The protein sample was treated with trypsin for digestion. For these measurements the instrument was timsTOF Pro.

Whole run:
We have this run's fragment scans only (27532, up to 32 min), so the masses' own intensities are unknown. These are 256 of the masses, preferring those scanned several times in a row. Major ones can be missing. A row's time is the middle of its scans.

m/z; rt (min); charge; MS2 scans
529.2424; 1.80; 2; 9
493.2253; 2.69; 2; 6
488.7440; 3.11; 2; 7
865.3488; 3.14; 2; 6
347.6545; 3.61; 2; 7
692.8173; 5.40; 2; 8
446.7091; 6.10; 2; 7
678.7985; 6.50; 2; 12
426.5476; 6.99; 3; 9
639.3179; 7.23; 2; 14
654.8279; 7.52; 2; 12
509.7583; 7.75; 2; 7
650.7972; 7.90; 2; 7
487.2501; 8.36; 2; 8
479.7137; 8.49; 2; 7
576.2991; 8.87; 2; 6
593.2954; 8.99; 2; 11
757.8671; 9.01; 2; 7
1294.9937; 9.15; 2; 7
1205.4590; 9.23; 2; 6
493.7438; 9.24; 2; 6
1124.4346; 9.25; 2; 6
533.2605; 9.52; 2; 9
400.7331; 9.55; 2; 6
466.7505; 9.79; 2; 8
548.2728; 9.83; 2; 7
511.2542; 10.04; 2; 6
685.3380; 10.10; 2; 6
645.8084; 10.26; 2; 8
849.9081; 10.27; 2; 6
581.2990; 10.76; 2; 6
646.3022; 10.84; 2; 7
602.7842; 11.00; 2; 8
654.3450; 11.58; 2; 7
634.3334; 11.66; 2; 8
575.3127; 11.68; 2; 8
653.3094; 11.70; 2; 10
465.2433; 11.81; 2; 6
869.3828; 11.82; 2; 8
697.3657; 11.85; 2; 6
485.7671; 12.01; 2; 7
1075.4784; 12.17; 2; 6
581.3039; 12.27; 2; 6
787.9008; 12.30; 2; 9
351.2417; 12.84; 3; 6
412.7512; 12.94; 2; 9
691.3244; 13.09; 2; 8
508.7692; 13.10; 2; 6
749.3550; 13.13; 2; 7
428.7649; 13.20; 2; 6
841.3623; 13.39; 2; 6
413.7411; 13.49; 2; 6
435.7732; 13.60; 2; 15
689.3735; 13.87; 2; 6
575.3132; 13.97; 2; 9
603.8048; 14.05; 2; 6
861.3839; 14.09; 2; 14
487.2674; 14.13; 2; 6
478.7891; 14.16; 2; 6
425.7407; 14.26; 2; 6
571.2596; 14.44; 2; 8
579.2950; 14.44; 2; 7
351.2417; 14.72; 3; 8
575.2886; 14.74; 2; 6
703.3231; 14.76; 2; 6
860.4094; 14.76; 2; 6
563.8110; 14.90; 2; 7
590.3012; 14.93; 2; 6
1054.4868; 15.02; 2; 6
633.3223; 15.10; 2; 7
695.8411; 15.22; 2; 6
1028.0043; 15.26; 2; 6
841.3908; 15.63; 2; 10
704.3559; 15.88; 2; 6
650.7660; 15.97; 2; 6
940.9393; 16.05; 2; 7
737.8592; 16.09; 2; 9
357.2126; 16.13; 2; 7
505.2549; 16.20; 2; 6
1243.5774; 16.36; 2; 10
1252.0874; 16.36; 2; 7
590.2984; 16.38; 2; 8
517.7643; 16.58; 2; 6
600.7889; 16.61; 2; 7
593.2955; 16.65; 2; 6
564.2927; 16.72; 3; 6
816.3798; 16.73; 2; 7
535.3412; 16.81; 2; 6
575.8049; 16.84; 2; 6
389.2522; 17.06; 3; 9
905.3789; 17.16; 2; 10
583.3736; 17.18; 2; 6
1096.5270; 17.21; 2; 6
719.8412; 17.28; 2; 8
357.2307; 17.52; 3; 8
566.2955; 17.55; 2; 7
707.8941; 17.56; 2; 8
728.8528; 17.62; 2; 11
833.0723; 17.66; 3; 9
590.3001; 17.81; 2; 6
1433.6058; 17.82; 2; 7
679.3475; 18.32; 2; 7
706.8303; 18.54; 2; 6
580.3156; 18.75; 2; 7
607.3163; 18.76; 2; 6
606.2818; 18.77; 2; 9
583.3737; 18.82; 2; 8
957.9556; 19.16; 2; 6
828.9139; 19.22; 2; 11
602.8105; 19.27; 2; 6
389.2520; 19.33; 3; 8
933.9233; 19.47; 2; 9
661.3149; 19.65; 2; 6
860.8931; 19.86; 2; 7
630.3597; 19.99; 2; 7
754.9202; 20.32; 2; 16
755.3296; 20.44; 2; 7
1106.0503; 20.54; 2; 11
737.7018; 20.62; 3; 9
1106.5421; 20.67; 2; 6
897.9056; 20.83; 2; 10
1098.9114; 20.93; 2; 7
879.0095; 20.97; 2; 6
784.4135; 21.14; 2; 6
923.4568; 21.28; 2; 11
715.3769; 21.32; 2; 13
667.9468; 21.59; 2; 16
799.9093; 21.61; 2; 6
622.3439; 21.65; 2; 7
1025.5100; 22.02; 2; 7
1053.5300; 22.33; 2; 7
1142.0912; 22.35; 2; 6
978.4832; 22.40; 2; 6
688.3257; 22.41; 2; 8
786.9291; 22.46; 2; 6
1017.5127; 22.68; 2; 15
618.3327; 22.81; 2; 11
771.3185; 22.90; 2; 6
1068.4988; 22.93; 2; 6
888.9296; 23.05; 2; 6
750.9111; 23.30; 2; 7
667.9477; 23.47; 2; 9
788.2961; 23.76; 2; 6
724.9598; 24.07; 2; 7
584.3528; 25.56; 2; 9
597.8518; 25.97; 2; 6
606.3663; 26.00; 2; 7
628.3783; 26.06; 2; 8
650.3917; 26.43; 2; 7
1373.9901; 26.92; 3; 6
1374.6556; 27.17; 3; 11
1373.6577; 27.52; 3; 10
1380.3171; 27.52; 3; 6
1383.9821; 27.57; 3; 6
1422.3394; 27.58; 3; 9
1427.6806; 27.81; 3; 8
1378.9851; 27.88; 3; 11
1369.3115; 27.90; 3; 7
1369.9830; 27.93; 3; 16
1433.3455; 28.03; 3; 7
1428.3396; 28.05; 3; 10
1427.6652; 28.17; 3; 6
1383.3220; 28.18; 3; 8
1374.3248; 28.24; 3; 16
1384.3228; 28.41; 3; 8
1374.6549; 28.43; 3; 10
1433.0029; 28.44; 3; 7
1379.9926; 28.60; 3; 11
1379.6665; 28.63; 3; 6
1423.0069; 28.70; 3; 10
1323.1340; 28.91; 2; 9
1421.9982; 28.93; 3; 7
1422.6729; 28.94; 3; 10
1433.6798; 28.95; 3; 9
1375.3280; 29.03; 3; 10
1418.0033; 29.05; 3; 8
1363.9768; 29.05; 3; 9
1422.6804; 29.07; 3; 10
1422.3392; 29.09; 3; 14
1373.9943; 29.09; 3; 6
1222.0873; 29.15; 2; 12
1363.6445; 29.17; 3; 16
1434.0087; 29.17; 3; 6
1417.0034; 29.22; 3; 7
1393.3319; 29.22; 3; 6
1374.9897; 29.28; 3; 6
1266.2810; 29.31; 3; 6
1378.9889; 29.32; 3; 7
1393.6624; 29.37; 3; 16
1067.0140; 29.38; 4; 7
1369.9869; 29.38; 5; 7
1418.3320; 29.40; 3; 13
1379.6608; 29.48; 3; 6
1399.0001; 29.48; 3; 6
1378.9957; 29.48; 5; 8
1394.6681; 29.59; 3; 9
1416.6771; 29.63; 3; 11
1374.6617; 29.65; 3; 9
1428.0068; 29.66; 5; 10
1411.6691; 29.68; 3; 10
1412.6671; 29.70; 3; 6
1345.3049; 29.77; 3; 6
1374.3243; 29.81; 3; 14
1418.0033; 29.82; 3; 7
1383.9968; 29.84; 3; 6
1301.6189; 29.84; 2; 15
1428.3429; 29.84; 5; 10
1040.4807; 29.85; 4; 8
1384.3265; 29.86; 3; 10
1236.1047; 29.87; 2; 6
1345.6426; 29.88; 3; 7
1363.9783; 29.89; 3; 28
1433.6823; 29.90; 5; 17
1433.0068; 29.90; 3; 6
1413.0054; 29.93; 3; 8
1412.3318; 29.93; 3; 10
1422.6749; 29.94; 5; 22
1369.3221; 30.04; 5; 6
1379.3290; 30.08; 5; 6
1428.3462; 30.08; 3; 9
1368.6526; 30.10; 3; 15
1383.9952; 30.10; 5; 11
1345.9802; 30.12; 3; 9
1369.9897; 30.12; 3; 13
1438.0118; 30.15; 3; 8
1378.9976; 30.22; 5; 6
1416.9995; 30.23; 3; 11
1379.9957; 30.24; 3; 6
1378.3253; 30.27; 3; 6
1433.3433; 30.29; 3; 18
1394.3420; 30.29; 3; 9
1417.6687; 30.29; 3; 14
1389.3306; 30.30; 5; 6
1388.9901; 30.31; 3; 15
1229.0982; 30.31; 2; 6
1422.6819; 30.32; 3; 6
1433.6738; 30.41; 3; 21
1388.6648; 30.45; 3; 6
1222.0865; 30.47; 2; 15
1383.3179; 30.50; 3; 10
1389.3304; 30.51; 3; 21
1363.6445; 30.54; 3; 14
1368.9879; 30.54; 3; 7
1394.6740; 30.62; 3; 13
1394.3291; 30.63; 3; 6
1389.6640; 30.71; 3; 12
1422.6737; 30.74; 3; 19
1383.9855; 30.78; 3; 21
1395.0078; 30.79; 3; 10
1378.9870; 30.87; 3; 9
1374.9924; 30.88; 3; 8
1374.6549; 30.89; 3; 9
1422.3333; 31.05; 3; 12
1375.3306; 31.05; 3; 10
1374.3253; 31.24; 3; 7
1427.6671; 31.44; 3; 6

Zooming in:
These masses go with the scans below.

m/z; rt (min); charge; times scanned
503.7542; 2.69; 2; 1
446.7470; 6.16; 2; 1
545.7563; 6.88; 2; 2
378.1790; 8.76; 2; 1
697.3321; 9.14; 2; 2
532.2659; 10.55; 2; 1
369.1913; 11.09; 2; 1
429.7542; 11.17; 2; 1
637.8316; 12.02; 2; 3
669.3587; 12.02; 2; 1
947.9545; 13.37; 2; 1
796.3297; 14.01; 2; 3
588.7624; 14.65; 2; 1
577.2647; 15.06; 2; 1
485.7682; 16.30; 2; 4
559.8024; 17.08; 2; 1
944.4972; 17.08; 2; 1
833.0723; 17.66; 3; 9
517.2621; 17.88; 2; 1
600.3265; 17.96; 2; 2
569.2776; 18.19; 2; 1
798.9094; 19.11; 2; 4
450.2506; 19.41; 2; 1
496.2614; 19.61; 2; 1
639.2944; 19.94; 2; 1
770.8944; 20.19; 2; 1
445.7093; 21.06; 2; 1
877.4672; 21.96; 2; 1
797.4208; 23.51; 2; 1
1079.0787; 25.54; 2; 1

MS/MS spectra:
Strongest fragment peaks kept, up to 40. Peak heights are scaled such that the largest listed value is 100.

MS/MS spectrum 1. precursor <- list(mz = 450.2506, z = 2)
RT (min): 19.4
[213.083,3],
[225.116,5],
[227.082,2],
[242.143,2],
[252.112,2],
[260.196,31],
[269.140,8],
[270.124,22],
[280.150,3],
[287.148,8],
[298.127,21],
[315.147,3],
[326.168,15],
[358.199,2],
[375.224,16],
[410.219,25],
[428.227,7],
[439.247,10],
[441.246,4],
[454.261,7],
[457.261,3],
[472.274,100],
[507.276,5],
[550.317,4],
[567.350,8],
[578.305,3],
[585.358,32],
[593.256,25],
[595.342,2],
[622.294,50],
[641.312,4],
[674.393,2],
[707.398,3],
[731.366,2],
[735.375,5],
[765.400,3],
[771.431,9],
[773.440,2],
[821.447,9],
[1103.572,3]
Ranked matches:
* QWLPDLK (near certain, 99%)
Fragment assignments: y2 260.196; a2 287.148; b2 315.147; LPD internal 326.168; y3-NH3 358.199; y3 375.224; b3-H2O 410.219; b3 428.227; prec-H2O 2+ 441.246; y4-H2O 454.261; y4 472.274; y5-H2O 567.350; y5 585.358; b5-H2O 622.294; b6-H2O 735.375; y6 771.431

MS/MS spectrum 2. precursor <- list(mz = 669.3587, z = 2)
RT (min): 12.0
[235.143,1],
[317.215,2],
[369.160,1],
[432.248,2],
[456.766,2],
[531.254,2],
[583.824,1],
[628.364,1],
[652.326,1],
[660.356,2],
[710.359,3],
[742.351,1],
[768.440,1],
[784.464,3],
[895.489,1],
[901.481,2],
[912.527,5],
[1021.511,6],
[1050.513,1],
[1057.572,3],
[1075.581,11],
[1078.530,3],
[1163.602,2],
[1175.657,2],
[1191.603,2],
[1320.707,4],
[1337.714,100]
Ranked matches:
* YVYQRPVDGLK (near certain, 99%)
Fragment assignments: a2 235.143; y3 317.215; y4 432.248; y8 2+ 456.766; b9-NH3 2+ 531.254; y6 628.364; prec-H2O 2+ 660.356; b5 710.359; y7 784.464; y8-NH3 895.489; y8 912.527; b8 1021.511; y9-H2O 1057.572; y9 1075.581; b9 1078.530; b10 1191.603; prec 1337.714

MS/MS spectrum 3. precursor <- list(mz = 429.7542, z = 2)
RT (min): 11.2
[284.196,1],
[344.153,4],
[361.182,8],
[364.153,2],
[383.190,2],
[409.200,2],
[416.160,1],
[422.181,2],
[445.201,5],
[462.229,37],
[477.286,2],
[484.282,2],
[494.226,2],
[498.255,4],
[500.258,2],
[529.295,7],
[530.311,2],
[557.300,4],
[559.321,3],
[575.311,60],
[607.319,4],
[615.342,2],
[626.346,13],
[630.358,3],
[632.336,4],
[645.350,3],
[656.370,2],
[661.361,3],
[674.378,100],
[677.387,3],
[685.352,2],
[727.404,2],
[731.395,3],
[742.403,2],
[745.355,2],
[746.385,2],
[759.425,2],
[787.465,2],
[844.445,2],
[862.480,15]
Ranked matches:
* AIVITGER (near certain, 99%)
Fragment assignments: b3 284.196; y3-NH3 344.153; y3 361.182; y4-NH3 445.201; y4 462.229; y5-H2O 557.300; y5 575.311; y6-H2O 656.370; y6 674.378; y7 787.465

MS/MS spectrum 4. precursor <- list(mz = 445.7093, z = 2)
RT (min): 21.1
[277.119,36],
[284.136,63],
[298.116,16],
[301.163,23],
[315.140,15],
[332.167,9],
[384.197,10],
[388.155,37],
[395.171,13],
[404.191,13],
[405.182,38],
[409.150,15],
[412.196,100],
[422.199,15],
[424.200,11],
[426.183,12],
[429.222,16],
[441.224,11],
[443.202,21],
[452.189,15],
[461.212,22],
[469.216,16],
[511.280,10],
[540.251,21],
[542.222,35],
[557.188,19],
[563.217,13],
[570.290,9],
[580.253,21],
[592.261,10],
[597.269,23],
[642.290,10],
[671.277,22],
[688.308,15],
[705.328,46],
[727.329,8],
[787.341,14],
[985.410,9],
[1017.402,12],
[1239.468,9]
Ranked matches:
* ANPWQQF (very likely, 85%)
Fragment assignments: y2-NH3 277.119; y3-H2O 404.191; y3-NH3 405.182; PWQ internal 412.196; y3 422.199; a4 441.224; WQQ internal 443.202; b4-NH3 452.189; b4 469.216; b5-NH3 580.253; b5 597.269; y5-NH3 688.308; y5 705.328

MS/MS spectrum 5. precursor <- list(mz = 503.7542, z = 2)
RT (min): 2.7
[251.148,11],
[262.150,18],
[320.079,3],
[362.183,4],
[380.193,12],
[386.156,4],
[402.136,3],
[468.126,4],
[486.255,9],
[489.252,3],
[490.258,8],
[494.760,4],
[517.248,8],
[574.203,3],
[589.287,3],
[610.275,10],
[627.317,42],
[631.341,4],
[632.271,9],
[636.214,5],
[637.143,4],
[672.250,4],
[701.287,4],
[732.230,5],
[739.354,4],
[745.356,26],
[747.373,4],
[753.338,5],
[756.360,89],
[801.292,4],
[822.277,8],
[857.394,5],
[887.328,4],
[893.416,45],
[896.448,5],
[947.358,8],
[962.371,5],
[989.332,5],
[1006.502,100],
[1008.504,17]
Ranked matches:
* LHEHIDSR (near certain, 99%)
Fragment assignments: b2 251.148; y2 262.150; b3-H2O 362.183; b3 380.193; a4 489.252; y4 490.258; b4 517.248; y5 627.317; b6 745.356; y6 756.360; y7 893.416; prec 1006.502

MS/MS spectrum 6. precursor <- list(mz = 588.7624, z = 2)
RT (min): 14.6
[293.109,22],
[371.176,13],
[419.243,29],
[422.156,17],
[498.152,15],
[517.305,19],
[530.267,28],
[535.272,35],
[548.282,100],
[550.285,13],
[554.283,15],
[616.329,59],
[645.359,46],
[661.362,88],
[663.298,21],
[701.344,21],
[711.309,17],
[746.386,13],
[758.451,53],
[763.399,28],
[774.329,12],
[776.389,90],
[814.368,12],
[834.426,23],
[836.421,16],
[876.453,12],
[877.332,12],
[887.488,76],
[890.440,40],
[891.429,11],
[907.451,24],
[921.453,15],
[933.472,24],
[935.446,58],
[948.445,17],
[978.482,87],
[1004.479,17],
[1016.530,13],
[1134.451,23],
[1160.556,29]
Ranked matches:
* GDGGNDIEMLR (near certain, 99%)
Fragment assignments: y3 419.243; b6-H2O 498.152; y4-H2O 530.267; y4 548.282; y5 661.362; y6 776.389; y7 890.440; y9 1004.479

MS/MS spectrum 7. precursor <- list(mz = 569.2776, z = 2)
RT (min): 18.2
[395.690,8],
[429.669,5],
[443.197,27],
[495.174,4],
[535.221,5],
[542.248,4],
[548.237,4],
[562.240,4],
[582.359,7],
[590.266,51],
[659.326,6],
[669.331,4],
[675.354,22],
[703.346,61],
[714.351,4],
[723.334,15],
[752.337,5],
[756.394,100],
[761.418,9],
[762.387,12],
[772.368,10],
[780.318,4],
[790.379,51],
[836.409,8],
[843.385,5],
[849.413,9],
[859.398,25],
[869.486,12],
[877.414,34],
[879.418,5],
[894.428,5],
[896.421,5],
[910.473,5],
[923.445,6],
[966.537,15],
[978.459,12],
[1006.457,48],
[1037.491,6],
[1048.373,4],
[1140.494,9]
Ranked matches:
* RGDNFISSEL (near certain, 99%)
Fragment assignments: b7 2+ 395.690; b4 443.197; b5 590.266; a6 675.354; b6 703.346; a7 762.387; b7-H2O 772.368; b7 790.379; a8 849.413; b8-H2O 859.398; b8 877.414; a9 978.459; b9 1006.457

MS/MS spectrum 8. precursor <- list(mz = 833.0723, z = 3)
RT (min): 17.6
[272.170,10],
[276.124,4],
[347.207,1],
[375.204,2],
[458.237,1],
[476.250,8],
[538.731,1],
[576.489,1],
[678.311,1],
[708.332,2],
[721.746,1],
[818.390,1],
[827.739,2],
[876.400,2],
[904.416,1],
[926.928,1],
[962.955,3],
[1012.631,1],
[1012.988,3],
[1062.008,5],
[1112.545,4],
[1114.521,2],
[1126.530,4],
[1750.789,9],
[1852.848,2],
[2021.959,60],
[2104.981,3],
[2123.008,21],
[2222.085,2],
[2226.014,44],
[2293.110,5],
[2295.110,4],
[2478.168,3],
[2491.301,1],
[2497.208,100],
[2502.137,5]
Ranked matches:
* GFAVTPPELTKDDERYPGHDPR (very likely, 90%)
Fragment assignments: y2 272.170; a4 347.207; b4 375.204; b5-H2O 458.237; b5 476.250; y16 2+ 962.955; y18 2+ 1062.008; y9 1126.530; y17 2021.959; y18-H2O 2104.981; y18 2123.008; y19 2222.085; b20 2226.014; y20 2293.110; prec 2497.208

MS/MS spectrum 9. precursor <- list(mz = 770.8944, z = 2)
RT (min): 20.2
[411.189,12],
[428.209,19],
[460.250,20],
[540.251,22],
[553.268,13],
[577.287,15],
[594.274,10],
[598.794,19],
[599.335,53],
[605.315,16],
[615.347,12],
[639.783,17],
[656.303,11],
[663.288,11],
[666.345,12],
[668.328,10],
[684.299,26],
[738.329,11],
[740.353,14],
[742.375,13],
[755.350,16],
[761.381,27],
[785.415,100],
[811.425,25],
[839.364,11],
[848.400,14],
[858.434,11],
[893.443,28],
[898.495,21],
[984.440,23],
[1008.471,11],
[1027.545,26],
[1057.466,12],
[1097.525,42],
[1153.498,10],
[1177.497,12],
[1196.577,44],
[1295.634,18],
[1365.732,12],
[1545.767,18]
Ranked matches:
* LNEALAAQGDNVVIN (very likely, 85%)
Fragment assignments: b4-NH3 411.189; b4 428.209; b7-NH3 666.345; b8 811.425; y8 858.434; b11 1097.525; b12 1196.577; b13 1295.634

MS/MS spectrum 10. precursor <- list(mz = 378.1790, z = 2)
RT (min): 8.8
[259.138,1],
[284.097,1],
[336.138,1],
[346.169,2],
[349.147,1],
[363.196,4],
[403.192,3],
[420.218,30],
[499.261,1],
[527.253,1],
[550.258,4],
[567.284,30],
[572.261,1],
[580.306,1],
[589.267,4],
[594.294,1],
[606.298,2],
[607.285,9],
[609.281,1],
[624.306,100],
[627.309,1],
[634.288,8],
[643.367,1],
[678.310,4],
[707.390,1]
Ranked matches:
* MGFGSTR (near certain, 99%)
Fragment assignments: y2-NH3 259.138; b3 336.138; y3-NH3 346.169; GFGS internal 349.147; y3 363.196; y4-NH3 403.192; y4 420.218; y5-NH3 550.258; y5 567.284; y6-H2O 606.298; y6-NH3 607.285; y6 624.306

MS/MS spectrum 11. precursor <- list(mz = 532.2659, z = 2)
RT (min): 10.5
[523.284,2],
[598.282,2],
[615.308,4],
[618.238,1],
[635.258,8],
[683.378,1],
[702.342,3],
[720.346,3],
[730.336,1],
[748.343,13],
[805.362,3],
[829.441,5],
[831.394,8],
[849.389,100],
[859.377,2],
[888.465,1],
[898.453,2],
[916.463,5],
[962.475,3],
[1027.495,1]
Ranked matches:
* TITIRDESE (near certain, 99%)
Fragment assignments: y5-NH3 618.238; y5 635.258; y6-H2O 730.336; y6 748.343; b7 829.441; y7 849.389; b8-H2O 898.453; b8 916.463; y8 962.475

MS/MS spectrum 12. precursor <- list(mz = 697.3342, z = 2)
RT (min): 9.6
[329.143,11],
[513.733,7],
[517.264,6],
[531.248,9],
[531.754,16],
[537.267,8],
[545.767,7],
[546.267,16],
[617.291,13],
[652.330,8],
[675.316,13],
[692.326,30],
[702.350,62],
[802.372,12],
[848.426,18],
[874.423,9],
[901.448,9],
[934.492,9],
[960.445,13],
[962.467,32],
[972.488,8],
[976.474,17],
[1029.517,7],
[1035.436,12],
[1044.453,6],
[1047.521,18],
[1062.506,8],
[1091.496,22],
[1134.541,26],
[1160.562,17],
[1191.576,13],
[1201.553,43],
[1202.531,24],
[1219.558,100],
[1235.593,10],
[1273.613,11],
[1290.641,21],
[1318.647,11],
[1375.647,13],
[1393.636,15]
Ranked matches:
* SATSAQRPYQEVG (near certain, 99%)
Fragment assignments: b4-H2O 329.143; b10 2+ 545.767; PYQEV internal 617.291; y6 692.326; b7 702.350; y7 848.426; b9 962.467; y8 976.474; y9-H2O 1029.517; y9 1047.521; y10 1134.541; a11 1191.576; b11-H2O 1201.553; b11-NH3 1202.531; b11 1219.558; y11 1235.593; a12 1290.641; b12 1318.647

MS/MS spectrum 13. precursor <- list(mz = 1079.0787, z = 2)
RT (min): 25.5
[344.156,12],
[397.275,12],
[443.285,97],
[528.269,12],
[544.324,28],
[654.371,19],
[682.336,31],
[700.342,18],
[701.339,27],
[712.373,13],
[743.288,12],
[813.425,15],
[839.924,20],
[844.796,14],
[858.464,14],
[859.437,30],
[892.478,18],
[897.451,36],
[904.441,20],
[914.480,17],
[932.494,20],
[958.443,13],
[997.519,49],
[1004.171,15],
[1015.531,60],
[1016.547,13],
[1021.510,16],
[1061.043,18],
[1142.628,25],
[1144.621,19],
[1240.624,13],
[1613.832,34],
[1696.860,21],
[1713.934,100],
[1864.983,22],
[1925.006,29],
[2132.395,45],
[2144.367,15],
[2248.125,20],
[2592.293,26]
Ranked matches:
* LAIVSTSNAGTPLTTDATPLLT (very likely, 90%)
Fragment assignments: NAGT internal 344.156; b4 397.275; y4 443.285; y5 544.324; b7-H2O 654.371; y7-H2O 712.373; y8-H2O 813.425; b10-NH3 897.451; b10 914.480; y9 932.494; b11-H2O 997.519; b11 1015.531; y11 1142.628; b17 1613.832; b18-H2O 1696.860; b20 1925.006

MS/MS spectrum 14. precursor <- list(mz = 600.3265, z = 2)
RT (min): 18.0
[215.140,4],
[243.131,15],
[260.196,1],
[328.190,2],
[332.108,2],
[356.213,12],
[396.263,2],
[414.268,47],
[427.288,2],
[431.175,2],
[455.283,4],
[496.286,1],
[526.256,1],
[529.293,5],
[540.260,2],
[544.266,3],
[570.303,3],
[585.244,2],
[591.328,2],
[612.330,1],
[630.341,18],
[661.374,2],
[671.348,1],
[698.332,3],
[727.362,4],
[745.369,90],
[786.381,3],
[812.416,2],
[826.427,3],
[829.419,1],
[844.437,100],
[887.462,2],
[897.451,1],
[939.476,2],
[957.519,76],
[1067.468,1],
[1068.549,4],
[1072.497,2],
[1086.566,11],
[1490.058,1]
Ranked matches:
* LEIVDTDPGLK (near certain, 99%)
Fragment assignments: a2 215.140; b2 243.131; y2 260.196; DTD internal 332.108; b3 356.213; y4 414.268; a4 427.288; VDTD internal 431.175; b4 455.283; y5 529.293; b5 570.303; prec-H2O 2+ 591.328; y6-H2O 612.330; y6 630.341; b6 671.348; y7-H2O 727.362; y7 745.369; b7 786.381; y8-H2O 826.427; y8 844.437; y9 957.519; y10-H2O 1068.549; y10 1086.566

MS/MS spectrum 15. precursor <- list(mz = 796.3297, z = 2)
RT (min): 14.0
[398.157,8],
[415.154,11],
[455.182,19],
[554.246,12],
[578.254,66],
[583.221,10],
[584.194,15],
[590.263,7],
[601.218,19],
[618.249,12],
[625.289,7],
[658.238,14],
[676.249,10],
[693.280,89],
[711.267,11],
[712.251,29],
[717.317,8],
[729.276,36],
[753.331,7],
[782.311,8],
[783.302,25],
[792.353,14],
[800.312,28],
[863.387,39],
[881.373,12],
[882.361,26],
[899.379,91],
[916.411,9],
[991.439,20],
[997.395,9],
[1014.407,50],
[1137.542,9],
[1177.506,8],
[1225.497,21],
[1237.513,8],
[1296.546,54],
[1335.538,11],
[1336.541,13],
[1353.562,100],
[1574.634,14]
Ranked matches:
* GGDNAGEGAAVDPNAGYG (near certain, 99%)
Fragment assignments: b5 415.154; y6 578.254; b7-NH3 584.194; b7 601.218; b8 658.238; y7-NH3 676.249; y7 693.280; b9-H2O 711.267; b9-NH3 712.251; b9 729.276; b10-H2O 782.311; y8 792.353; b10 800.312; y9 863.387; b11-H2O 881.373; b11-NH3 882.361; b11 899.379; y10-H2O 916.411; y11 991.439; b12 1014.407; y13 1177.506; b14 1225.497; b15 1296.546; b16-H2O 1335.538; b16-NH3 1336.541; b16 1353.562

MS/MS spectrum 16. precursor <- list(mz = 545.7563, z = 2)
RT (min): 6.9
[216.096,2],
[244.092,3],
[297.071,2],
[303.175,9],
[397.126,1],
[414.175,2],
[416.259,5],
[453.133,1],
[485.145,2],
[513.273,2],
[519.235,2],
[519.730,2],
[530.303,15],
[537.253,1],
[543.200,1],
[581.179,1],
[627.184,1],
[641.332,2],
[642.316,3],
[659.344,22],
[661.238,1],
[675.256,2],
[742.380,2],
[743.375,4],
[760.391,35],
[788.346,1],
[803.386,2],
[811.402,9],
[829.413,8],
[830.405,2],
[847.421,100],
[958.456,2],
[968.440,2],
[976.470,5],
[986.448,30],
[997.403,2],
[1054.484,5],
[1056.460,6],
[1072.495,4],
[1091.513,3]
Ranked matches:
* NESTENIGAR (near certain, 99%)
Fragment assignments: a2 216.096; b2 244.092; y3 303.175; y4 416.259; y5-NH3 513.273; y5 530.303; b5-H2O 543.200; y6-H2O 641.332; y6-NH3 642.316; y6 659.344; b6 675.256; y7-H2O 742.380; y7 760.391; b7 788.346; y8-H2O 829.413; y8-NH3 830.405; y8 847.421; y9-H2O 958.456; y9 976.470

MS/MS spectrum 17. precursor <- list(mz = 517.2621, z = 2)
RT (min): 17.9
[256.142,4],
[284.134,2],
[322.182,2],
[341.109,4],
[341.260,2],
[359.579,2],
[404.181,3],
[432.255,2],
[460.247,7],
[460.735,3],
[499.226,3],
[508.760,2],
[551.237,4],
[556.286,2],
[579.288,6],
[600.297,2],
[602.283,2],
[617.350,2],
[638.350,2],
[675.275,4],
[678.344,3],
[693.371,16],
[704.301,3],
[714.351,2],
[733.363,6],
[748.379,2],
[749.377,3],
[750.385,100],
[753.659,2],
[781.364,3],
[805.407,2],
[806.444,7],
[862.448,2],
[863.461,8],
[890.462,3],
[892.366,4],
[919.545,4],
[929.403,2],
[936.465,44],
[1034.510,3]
Ranked matches:
* PWGGGFGLSR (likely, 65%)
Fragment assignments: a2 256.142; b2 284.134; y4 432.255; prec-NH3 2+ 508.760; b6 602.283; y7 693.371; y8-NH3 733.363; y8 750.385; y9 936.465

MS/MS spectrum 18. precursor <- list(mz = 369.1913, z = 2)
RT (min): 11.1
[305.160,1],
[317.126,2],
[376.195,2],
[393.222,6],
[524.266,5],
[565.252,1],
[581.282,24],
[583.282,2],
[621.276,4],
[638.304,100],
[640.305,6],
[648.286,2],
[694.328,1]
Ranked matches:
* VGGMAFR (near certain, 99%)
Fragment assignments: y2-NH3 305.160; GGMA internal 317.126; y3-NH3 376.195; y3 393.222; y4 524.266; y5 581.282; y6-NH3 621.276; y6 638.304

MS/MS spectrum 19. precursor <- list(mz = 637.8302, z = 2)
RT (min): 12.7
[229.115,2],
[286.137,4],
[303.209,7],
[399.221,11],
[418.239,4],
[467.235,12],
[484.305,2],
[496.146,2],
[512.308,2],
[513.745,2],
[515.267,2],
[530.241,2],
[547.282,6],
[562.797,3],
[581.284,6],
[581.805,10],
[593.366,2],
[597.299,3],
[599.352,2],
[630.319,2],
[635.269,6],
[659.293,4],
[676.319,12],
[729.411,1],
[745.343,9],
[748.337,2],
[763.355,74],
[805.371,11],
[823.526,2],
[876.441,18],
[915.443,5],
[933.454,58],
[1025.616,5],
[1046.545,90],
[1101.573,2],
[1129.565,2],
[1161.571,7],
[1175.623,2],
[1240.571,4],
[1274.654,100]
Ranked matches:
* IDIGISEEDRK (near certain, 99%)
Fragment assignments: b2 229.115; DIG internal 286.137; y2 303.209; b4 399.221; y3 418.239; y8 2+ 467.235; b5 512.308; y9-NH3 2+ 515.267; y4 547.282; y10 2+ 581.284; y5-NH3 659.293; y5 676.319; y6-H2O 745.343; y6 763.355; y7 876.441; y8-H2O 915.443; y8 933.454; y9 1046.545; y10 1161.571; prec 1274.654

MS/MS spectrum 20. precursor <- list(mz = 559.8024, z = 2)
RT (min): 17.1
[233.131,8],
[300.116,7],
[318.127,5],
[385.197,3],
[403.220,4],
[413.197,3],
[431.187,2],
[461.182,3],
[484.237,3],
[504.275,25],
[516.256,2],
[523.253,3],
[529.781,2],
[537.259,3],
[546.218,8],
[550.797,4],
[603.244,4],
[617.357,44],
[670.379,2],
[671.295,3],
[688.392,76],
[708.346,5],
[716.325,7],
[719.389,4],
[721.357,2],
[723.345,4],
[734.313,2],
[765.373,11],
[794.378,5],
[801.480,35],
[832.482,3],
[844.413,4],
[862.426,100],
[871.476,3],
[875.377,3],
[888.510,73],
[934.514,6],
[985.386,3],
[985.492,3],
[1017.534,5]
Ranked matches:
* TESLALTIDR (near certain, 99%)
Fragment assignments: b3-H2O 300.116; b3 318.127; b4-H2O 413.197; b5-H2O 484.237; y4 504.275; prec-H2O 2+ 550.797; y5 617.357; y6-H2O 670.379; y6 688.392; y7 801.480; y8-NH3 871.476; y8 888.510

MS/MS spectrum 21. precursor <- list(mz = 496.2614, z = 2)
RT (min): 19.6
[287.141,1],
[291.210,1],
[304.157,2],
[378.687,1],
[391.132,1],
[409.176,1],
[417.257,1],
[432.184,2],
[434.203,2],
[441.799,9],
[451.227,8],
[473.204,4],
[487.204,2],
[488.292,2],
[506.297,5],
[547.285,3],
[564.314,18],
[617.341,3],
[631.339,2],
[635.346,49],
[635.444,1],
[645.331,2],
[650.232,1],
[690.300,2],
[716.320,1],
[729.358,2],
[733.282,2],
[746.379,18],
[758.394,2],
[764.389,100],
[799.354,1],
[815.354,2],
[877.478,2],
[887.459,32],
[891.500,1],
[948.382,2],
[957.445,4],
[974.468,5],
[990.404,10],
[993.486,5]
Ranked matches:
* NIEALFRE (near certain, 99%)
Fragment assignments: y2 304.157; LFR internal 417.257; y3-NH3 434.203; y3 451.227; ALFR internal 488.292; y4-NH3 547.285; y4 564.314; y5-H2O 617.341; y5 635.346; y6-H2O 746.379; y6 764.389; y7 877.478

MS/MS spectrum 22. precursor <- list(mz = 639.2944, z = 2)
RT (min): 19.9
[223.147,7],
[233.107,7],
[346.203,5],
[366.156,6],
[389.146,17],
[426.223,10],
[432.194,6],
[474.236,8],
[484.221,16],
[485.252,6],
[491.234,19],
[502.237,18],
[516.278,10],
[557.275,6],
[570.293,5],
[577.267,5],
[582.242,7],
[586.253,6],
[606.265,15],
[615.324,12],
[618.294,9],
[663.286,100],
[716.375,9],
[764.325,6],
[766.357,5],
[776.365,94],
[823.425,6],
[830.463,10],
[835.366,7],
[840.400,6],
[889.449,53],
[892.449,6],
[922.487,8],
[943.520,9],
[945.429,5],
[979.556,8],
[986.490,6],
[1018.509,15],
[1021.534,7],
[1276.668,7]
Ranked matches:
* AGMELLGDMANR (near certain, 99%)
Fragment assignments: b4 389.146; a5 474.236; b5-H2O 484.221; y4 491.234; b5 502.237; y5 606.265; b6 615.324; y6 663.286; y7 776.365; y8 889.449; y9 1018.509

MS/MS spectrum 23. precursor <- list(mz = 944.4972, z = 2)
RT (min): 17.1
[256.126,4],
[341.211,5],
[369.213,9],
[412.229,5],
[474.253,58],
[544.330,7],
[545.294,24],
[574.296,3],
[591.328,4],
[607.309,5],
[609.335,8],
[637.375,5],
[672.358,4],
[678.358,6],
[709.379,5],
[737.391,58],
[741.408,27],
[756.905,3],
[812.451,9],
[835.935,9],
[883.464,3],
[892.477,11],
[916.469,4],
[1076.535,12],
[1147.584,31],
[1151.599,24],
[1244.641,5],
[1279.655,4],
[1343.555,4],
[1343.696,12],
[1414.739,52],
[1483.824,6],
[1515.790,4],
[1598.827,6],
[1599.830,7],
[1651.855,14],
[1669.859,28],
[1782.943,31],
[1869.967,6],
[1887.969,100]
Ranked matches:
* ISHASLQPGGQAPVAPSALS (near certain, 99%)
Fragment assignments: APS internal 256.126; PSAL internal 369.213; y5 474.253; y6 545.294; b12 2+ 574.296; b6-H2O 591.328; b6 609.335; b14 2+ 672.358; b7 737.391; y8 741.408; y9 812.451; y18-NH3 2+ 835.935; b19-NH3 2+ 883.464; b11 1076.535; b12 1147.584; y13 1151.599; b13 1244.641; y14 1279.655; b14 1343.696; b15 1414.739; b17 1598.827; b17 13C 1599.830; b18-H2O 1651.855; b18 1669.859; b19 1782.943

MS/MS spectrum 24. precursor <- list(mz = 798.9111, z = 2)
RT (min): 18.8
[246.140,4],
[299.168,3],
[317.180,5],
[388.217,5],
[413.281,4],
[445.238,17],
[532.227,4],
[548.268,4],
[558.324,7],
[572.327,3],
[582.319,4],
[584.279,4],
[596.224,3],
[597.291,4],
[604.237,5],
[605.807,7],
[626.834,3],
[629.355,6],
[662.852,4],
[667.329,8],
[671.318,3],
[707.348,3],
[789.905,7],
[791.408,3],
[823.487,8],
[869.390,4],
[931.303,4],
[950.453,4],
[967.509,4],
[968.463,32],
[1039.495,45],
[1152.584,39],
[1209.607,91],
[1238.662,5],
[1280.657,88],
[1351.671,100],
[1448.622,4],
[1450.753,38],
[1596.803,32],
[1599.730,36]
Ranked matches:
* KDVNPDEAVAIGAAVQ (near certain, 99%)
Fragment assignments: y2 246.140; y3-H2O 299.168; y3 317.180; y4 388.217; y5 445.238; y6 558.324; y7 629.355; b14-H2O 2+ 667.329; prec-H2O 2+ 789.905; b8 869.390; b9-H2O 950.453; b9 968.463; b10 1039.495; b11 1152.584; b12 1209.607; b13 1280.657; b14 1351.671; b15 1450.753

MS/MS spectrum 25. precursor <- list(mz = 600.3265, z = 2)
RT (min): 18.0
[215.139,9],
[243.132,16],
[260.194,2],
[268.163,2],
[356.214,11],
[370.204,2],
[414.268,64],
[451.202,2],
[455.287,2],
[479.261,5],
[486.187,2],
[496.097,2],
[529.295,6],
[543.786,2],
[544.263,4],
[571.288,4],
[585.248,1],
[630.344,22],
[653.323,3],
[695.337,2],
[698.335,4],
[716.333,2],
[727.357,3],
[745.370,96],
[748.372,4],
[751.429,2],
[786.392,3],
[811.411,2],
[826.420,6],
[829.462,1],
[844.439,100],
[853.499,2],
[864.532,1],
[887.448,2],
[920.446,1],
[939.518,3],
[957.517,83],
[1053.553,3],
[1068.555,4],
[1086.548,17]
Same precursor as scan 14 and at about the same time. Recurring here: scan 14's y2, y4, y5, y6, y7, y8, y9 and y10.
Ranked matches:
* LEIVDTDPGLK (near certain, 99%)
Fragment assignments: a2 215.139; b2 243.132; y2 260.194; PGL internal 268.163; b3 356.214; y4 414.268; b4 455.287; y9 2+ 479.261; y5 529.295; y10 2+ 543.786; y6 630.344; y7-H2O 727.357; y7 745.370; b7 786.392; y8-H2O 826.420; y8 844.439; y9-H2O 939.518; y9 957.517; b10 1053.553; y10-H2O 1068.555; y10 1086.548

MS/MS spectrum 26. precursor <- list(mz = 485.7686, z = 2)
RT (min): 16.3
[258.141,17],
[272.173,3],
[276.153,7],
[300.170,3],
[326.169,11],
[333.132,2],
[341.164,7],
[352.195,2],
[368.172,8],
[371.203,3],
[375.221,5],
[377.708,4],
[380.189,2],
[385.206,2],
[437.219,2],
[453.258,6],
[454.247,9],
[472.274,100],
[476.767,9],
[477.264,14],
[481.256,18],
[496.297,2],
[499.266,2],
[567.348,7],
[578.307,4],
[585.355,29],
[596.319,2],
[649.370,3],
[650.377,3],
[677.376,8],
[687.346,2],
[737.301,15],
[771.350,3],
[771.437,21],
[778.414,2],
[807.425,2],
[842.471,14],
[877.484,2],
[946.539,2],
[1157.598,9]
Ranked matches:
* DVRQPEVK (toss-up, 60%)
Fragment assignments: PEV internal 326.169; b3 371.203; y3 375.221; y4 472.274; prec-H2O 2+ 476.767; prec-NH3 2+ 477.264; b4-H2O 481.256; b4 499.266; b5-H2O 578.307; b5 596.319

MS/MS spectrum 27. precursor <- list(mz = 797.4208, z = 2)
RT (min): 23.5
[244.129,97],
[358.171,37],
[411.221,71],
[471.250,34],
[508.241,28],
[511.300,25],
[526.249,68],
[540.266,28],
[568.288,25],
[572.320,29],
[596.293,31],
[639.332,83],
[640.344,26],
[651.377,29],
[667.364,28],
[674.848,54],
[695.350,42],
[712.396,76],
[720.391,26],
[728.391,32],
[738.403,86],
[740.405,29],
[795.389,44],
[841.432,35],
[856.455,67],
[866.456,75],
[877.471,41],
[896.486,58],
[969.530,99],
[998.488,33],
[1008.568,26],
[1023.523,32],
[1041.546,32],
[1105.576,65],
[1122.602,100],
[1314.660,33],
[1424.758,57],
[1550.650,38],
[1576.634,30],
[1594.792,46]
Ranked matches:
* EVPEAIVGAGTVLNPQ (very likely, 90%)
Fragment assignments: y2 244.129; y3 358.171; PEAI internal 411.221; y4 471.250; b5-H2O 508.241; b5 526.249; b6 639.332; b7-H2O 720.391; y7 728.391; b7 738.403; y9 856.455; b9 866.456; b12-H2O 1105.576; y12-NH3 1122.602

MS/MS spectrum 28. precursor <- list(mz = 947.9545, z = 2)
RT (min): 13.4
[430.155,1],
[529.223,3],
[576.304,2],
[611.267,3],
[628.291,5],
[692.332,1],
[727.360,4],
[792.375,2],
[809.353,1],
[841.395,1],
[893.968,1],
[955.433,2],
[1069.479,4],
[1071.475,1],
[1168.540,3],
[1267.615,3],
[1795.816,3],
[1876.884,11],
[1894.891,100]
Ranked matches:
* VNGEEVVVNYTDKDGEK (near certain, 99%)
Fragment assignments: NGEE internal 430.155; b5 529.223; y5 576.304; b6-NH3 611.267; b6 628.291; b7 727.360; y7 792.375; y15 2+ 841.395; y8 955.433; y9 1069.479; y10 1168.540; y11 1267.615; y16 1795.816; prec 1894.891

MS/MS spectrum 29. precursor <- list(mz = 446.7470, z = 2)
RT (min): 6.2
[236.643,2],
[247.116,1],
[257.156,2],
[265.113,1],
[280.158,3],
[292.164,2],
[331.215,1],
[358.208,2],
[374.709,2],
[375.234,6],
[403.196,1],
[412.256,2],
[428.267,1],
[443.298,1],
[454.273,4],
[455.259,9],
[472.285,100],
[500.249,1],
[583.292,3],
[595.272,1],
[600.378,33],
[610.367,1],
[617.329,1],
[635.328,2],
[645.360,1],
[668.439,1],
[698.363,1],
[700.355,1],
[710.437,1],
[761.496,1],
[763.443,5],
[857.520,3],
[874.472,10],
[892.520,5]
Ranked matches:
* EYKPTVR (near certain, 99%)
Fragment assignments: y4 2+ 236.643; y2-NH3 257.156; a2 265.113; YK internal 292.164; y3-NH3 358.208; y3 375.234; b3-H2O 403.196; y4-H2O 454.273; y4-NH3 455.259; y4 472.285; b4-H2O 500.249; y5 600.378; b6-H2O 700.355; y6 763.443

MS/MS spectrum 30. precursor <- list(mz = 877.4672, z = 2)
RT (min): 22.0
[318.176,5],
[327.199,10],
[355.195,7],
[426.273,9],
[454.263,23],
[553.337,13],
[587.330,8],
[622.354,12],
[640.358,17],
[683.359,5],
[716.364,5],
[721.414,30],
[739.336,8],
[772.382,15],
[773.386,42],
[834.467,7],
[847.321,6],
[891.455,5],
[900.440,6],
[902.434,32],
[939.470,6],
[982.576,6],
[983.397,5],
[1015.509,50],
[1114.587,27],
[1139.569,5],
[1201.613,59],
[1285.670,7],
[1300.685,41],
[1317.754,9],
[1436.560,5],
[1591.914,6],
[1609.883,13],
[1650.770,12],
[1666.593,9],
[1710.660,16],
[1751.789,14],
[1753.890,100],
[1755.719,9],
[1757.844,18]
Ranked matches:
* SGPIVVSVLEGENAVQR (near certain, 99%)
Fragment assignments: a4 327.199; b4 355.195; b5 454.263; b6 553.337; y5 587.330; b7-H2O 622.354; b7 640.358; y6 716.364; b8-H2O 721.414; y7 773.386; y8 902.434; y9 1015.509; y10 1114.587; y11 1201.613; y12 1300.685; y15 1609.883

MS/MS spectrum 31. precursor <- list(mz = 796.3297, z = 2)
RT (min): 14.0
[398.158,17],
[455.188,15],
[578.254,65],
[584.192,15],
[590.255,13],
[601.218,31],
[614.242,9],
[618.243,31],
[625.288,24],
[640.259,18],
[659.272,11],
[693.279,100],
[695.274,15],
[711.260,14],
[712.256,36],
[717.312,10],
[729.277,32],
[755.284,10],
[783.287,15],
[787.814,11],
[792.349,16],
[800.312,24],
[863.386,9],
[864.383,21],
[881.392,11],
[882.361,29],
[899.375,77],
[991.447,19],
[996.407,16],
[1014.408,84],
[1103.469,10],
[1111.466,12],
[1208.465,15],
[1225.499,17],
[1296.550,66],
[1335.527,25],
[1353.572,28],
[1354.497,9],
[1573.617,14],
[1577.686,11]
Same precursor as scan 15 and at about the same time. Recurring here: scan 15's b14, b15, b16, y6, y7, y8, y9 and y11.
Ranked matches:
* GGDNAGEGAAVDPNAGYG (near certain, 99%)
Fragment assignments: y6 578.254; b7-NH3 584.192; b7 601.218; y7 693.279; b9-H2O 711.260; b9-NH3 712.256; b9 729.277; b10-NH3 783.287; prec-NH3 2+ 787.814; y8 792.349; b10 800.312; y9 863.386; b11-NH3 882.361; b11 899.375; y11 991.447; b12-H2O 996.407; b12 1014.408; y12-NH3 1103.469; b13 1111.466; b14-NH3 1208.465; b14 1225.499; b15 1296.550; b16 1353.572

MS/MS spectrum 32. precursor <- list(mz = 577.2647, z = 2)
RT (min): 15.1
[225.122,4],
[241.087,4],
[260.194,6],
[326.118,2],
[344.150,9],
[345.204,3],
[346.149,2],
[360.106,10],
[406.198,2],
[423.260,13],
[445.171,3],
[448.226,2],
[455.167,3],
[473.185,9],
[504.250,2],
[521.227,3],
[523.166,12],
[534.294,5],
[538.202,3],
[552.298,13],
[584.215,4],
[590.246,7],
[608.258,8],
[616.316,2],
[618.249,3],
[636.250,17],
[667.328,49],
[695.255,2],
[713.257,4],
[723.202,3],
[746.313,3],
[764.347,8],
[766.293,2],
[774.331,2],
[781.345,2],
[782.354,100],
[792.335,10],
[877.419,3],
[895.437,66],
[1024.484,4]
Ranked matches:
* EELDDEYLK (near certain, 99%)
Fragment assignments: y2 260.194; EYL internal 406.198; y3 423.260; y7 2+ 448.226; ELDD internal 473.185; DDEY internal 523.166; y4-H2O 534.294; y4 552.298; b5-H2O 584.215; y5 667.328; b6-H2O 713.257; y6-H2O 764.347; y6 782.354; y7-H2O 877.419; y7 895.437; y8 1024.484

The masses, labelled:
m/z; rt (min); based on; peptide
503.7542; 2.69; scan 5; LHEHIDSR
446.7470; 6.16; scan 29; EYKPTVR
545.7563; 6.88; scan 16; NESTENIGAR
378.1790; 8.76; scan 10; MGFGSTR
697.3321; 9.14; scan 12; SATSAQRPYQEVG
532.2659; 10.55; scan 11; TITIRDESE
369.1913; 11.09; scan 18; VGGMAFR
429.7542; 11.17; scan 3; AIVITGER
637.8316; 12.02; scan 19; IDIGISEEDRK
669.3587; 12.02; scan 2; YVYQRPVDGLK
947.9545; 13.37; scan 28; VNGEEVVVNYTDKDGEK
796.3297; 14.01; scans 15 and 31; GGDNAGEGAAVDPNAGYG
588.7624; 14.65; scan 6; GDGGNDIEMLR
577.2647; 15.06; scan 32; EELDDEYLK
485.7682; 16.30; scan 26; DVRQPEVK (uncertain)
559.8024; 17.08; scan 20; TESLALTIDR
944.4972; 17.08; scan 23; ISHASLQPGGQAPVAPSALS
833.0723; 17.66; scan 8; GFAVTPPELTKDDERYPGHDPR
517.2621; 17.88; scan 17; PWGGGFGLSR (uncertain)
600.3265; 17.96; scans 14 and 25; LEIVDTDPGLK
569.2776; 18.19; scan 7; RGDNFISSEL
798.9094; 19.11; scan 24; KDVNPDEAVAIGAAVQ
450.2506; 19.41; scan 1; QWLPDLK
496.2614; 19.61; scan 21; NIEALFRE
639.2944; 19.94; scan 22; AGMELLGDMANR
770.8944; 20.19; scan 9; LNEALAAQGDNVVIN
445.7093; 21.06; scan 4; ANPWQQF
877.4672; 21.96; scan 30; SGPIVVSVLEGENAVQR
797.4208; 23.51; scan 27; EVPEAIVGAGTVLNPQ
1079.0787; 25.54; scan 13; LAIVSTSNAGTPLTTDATPLLT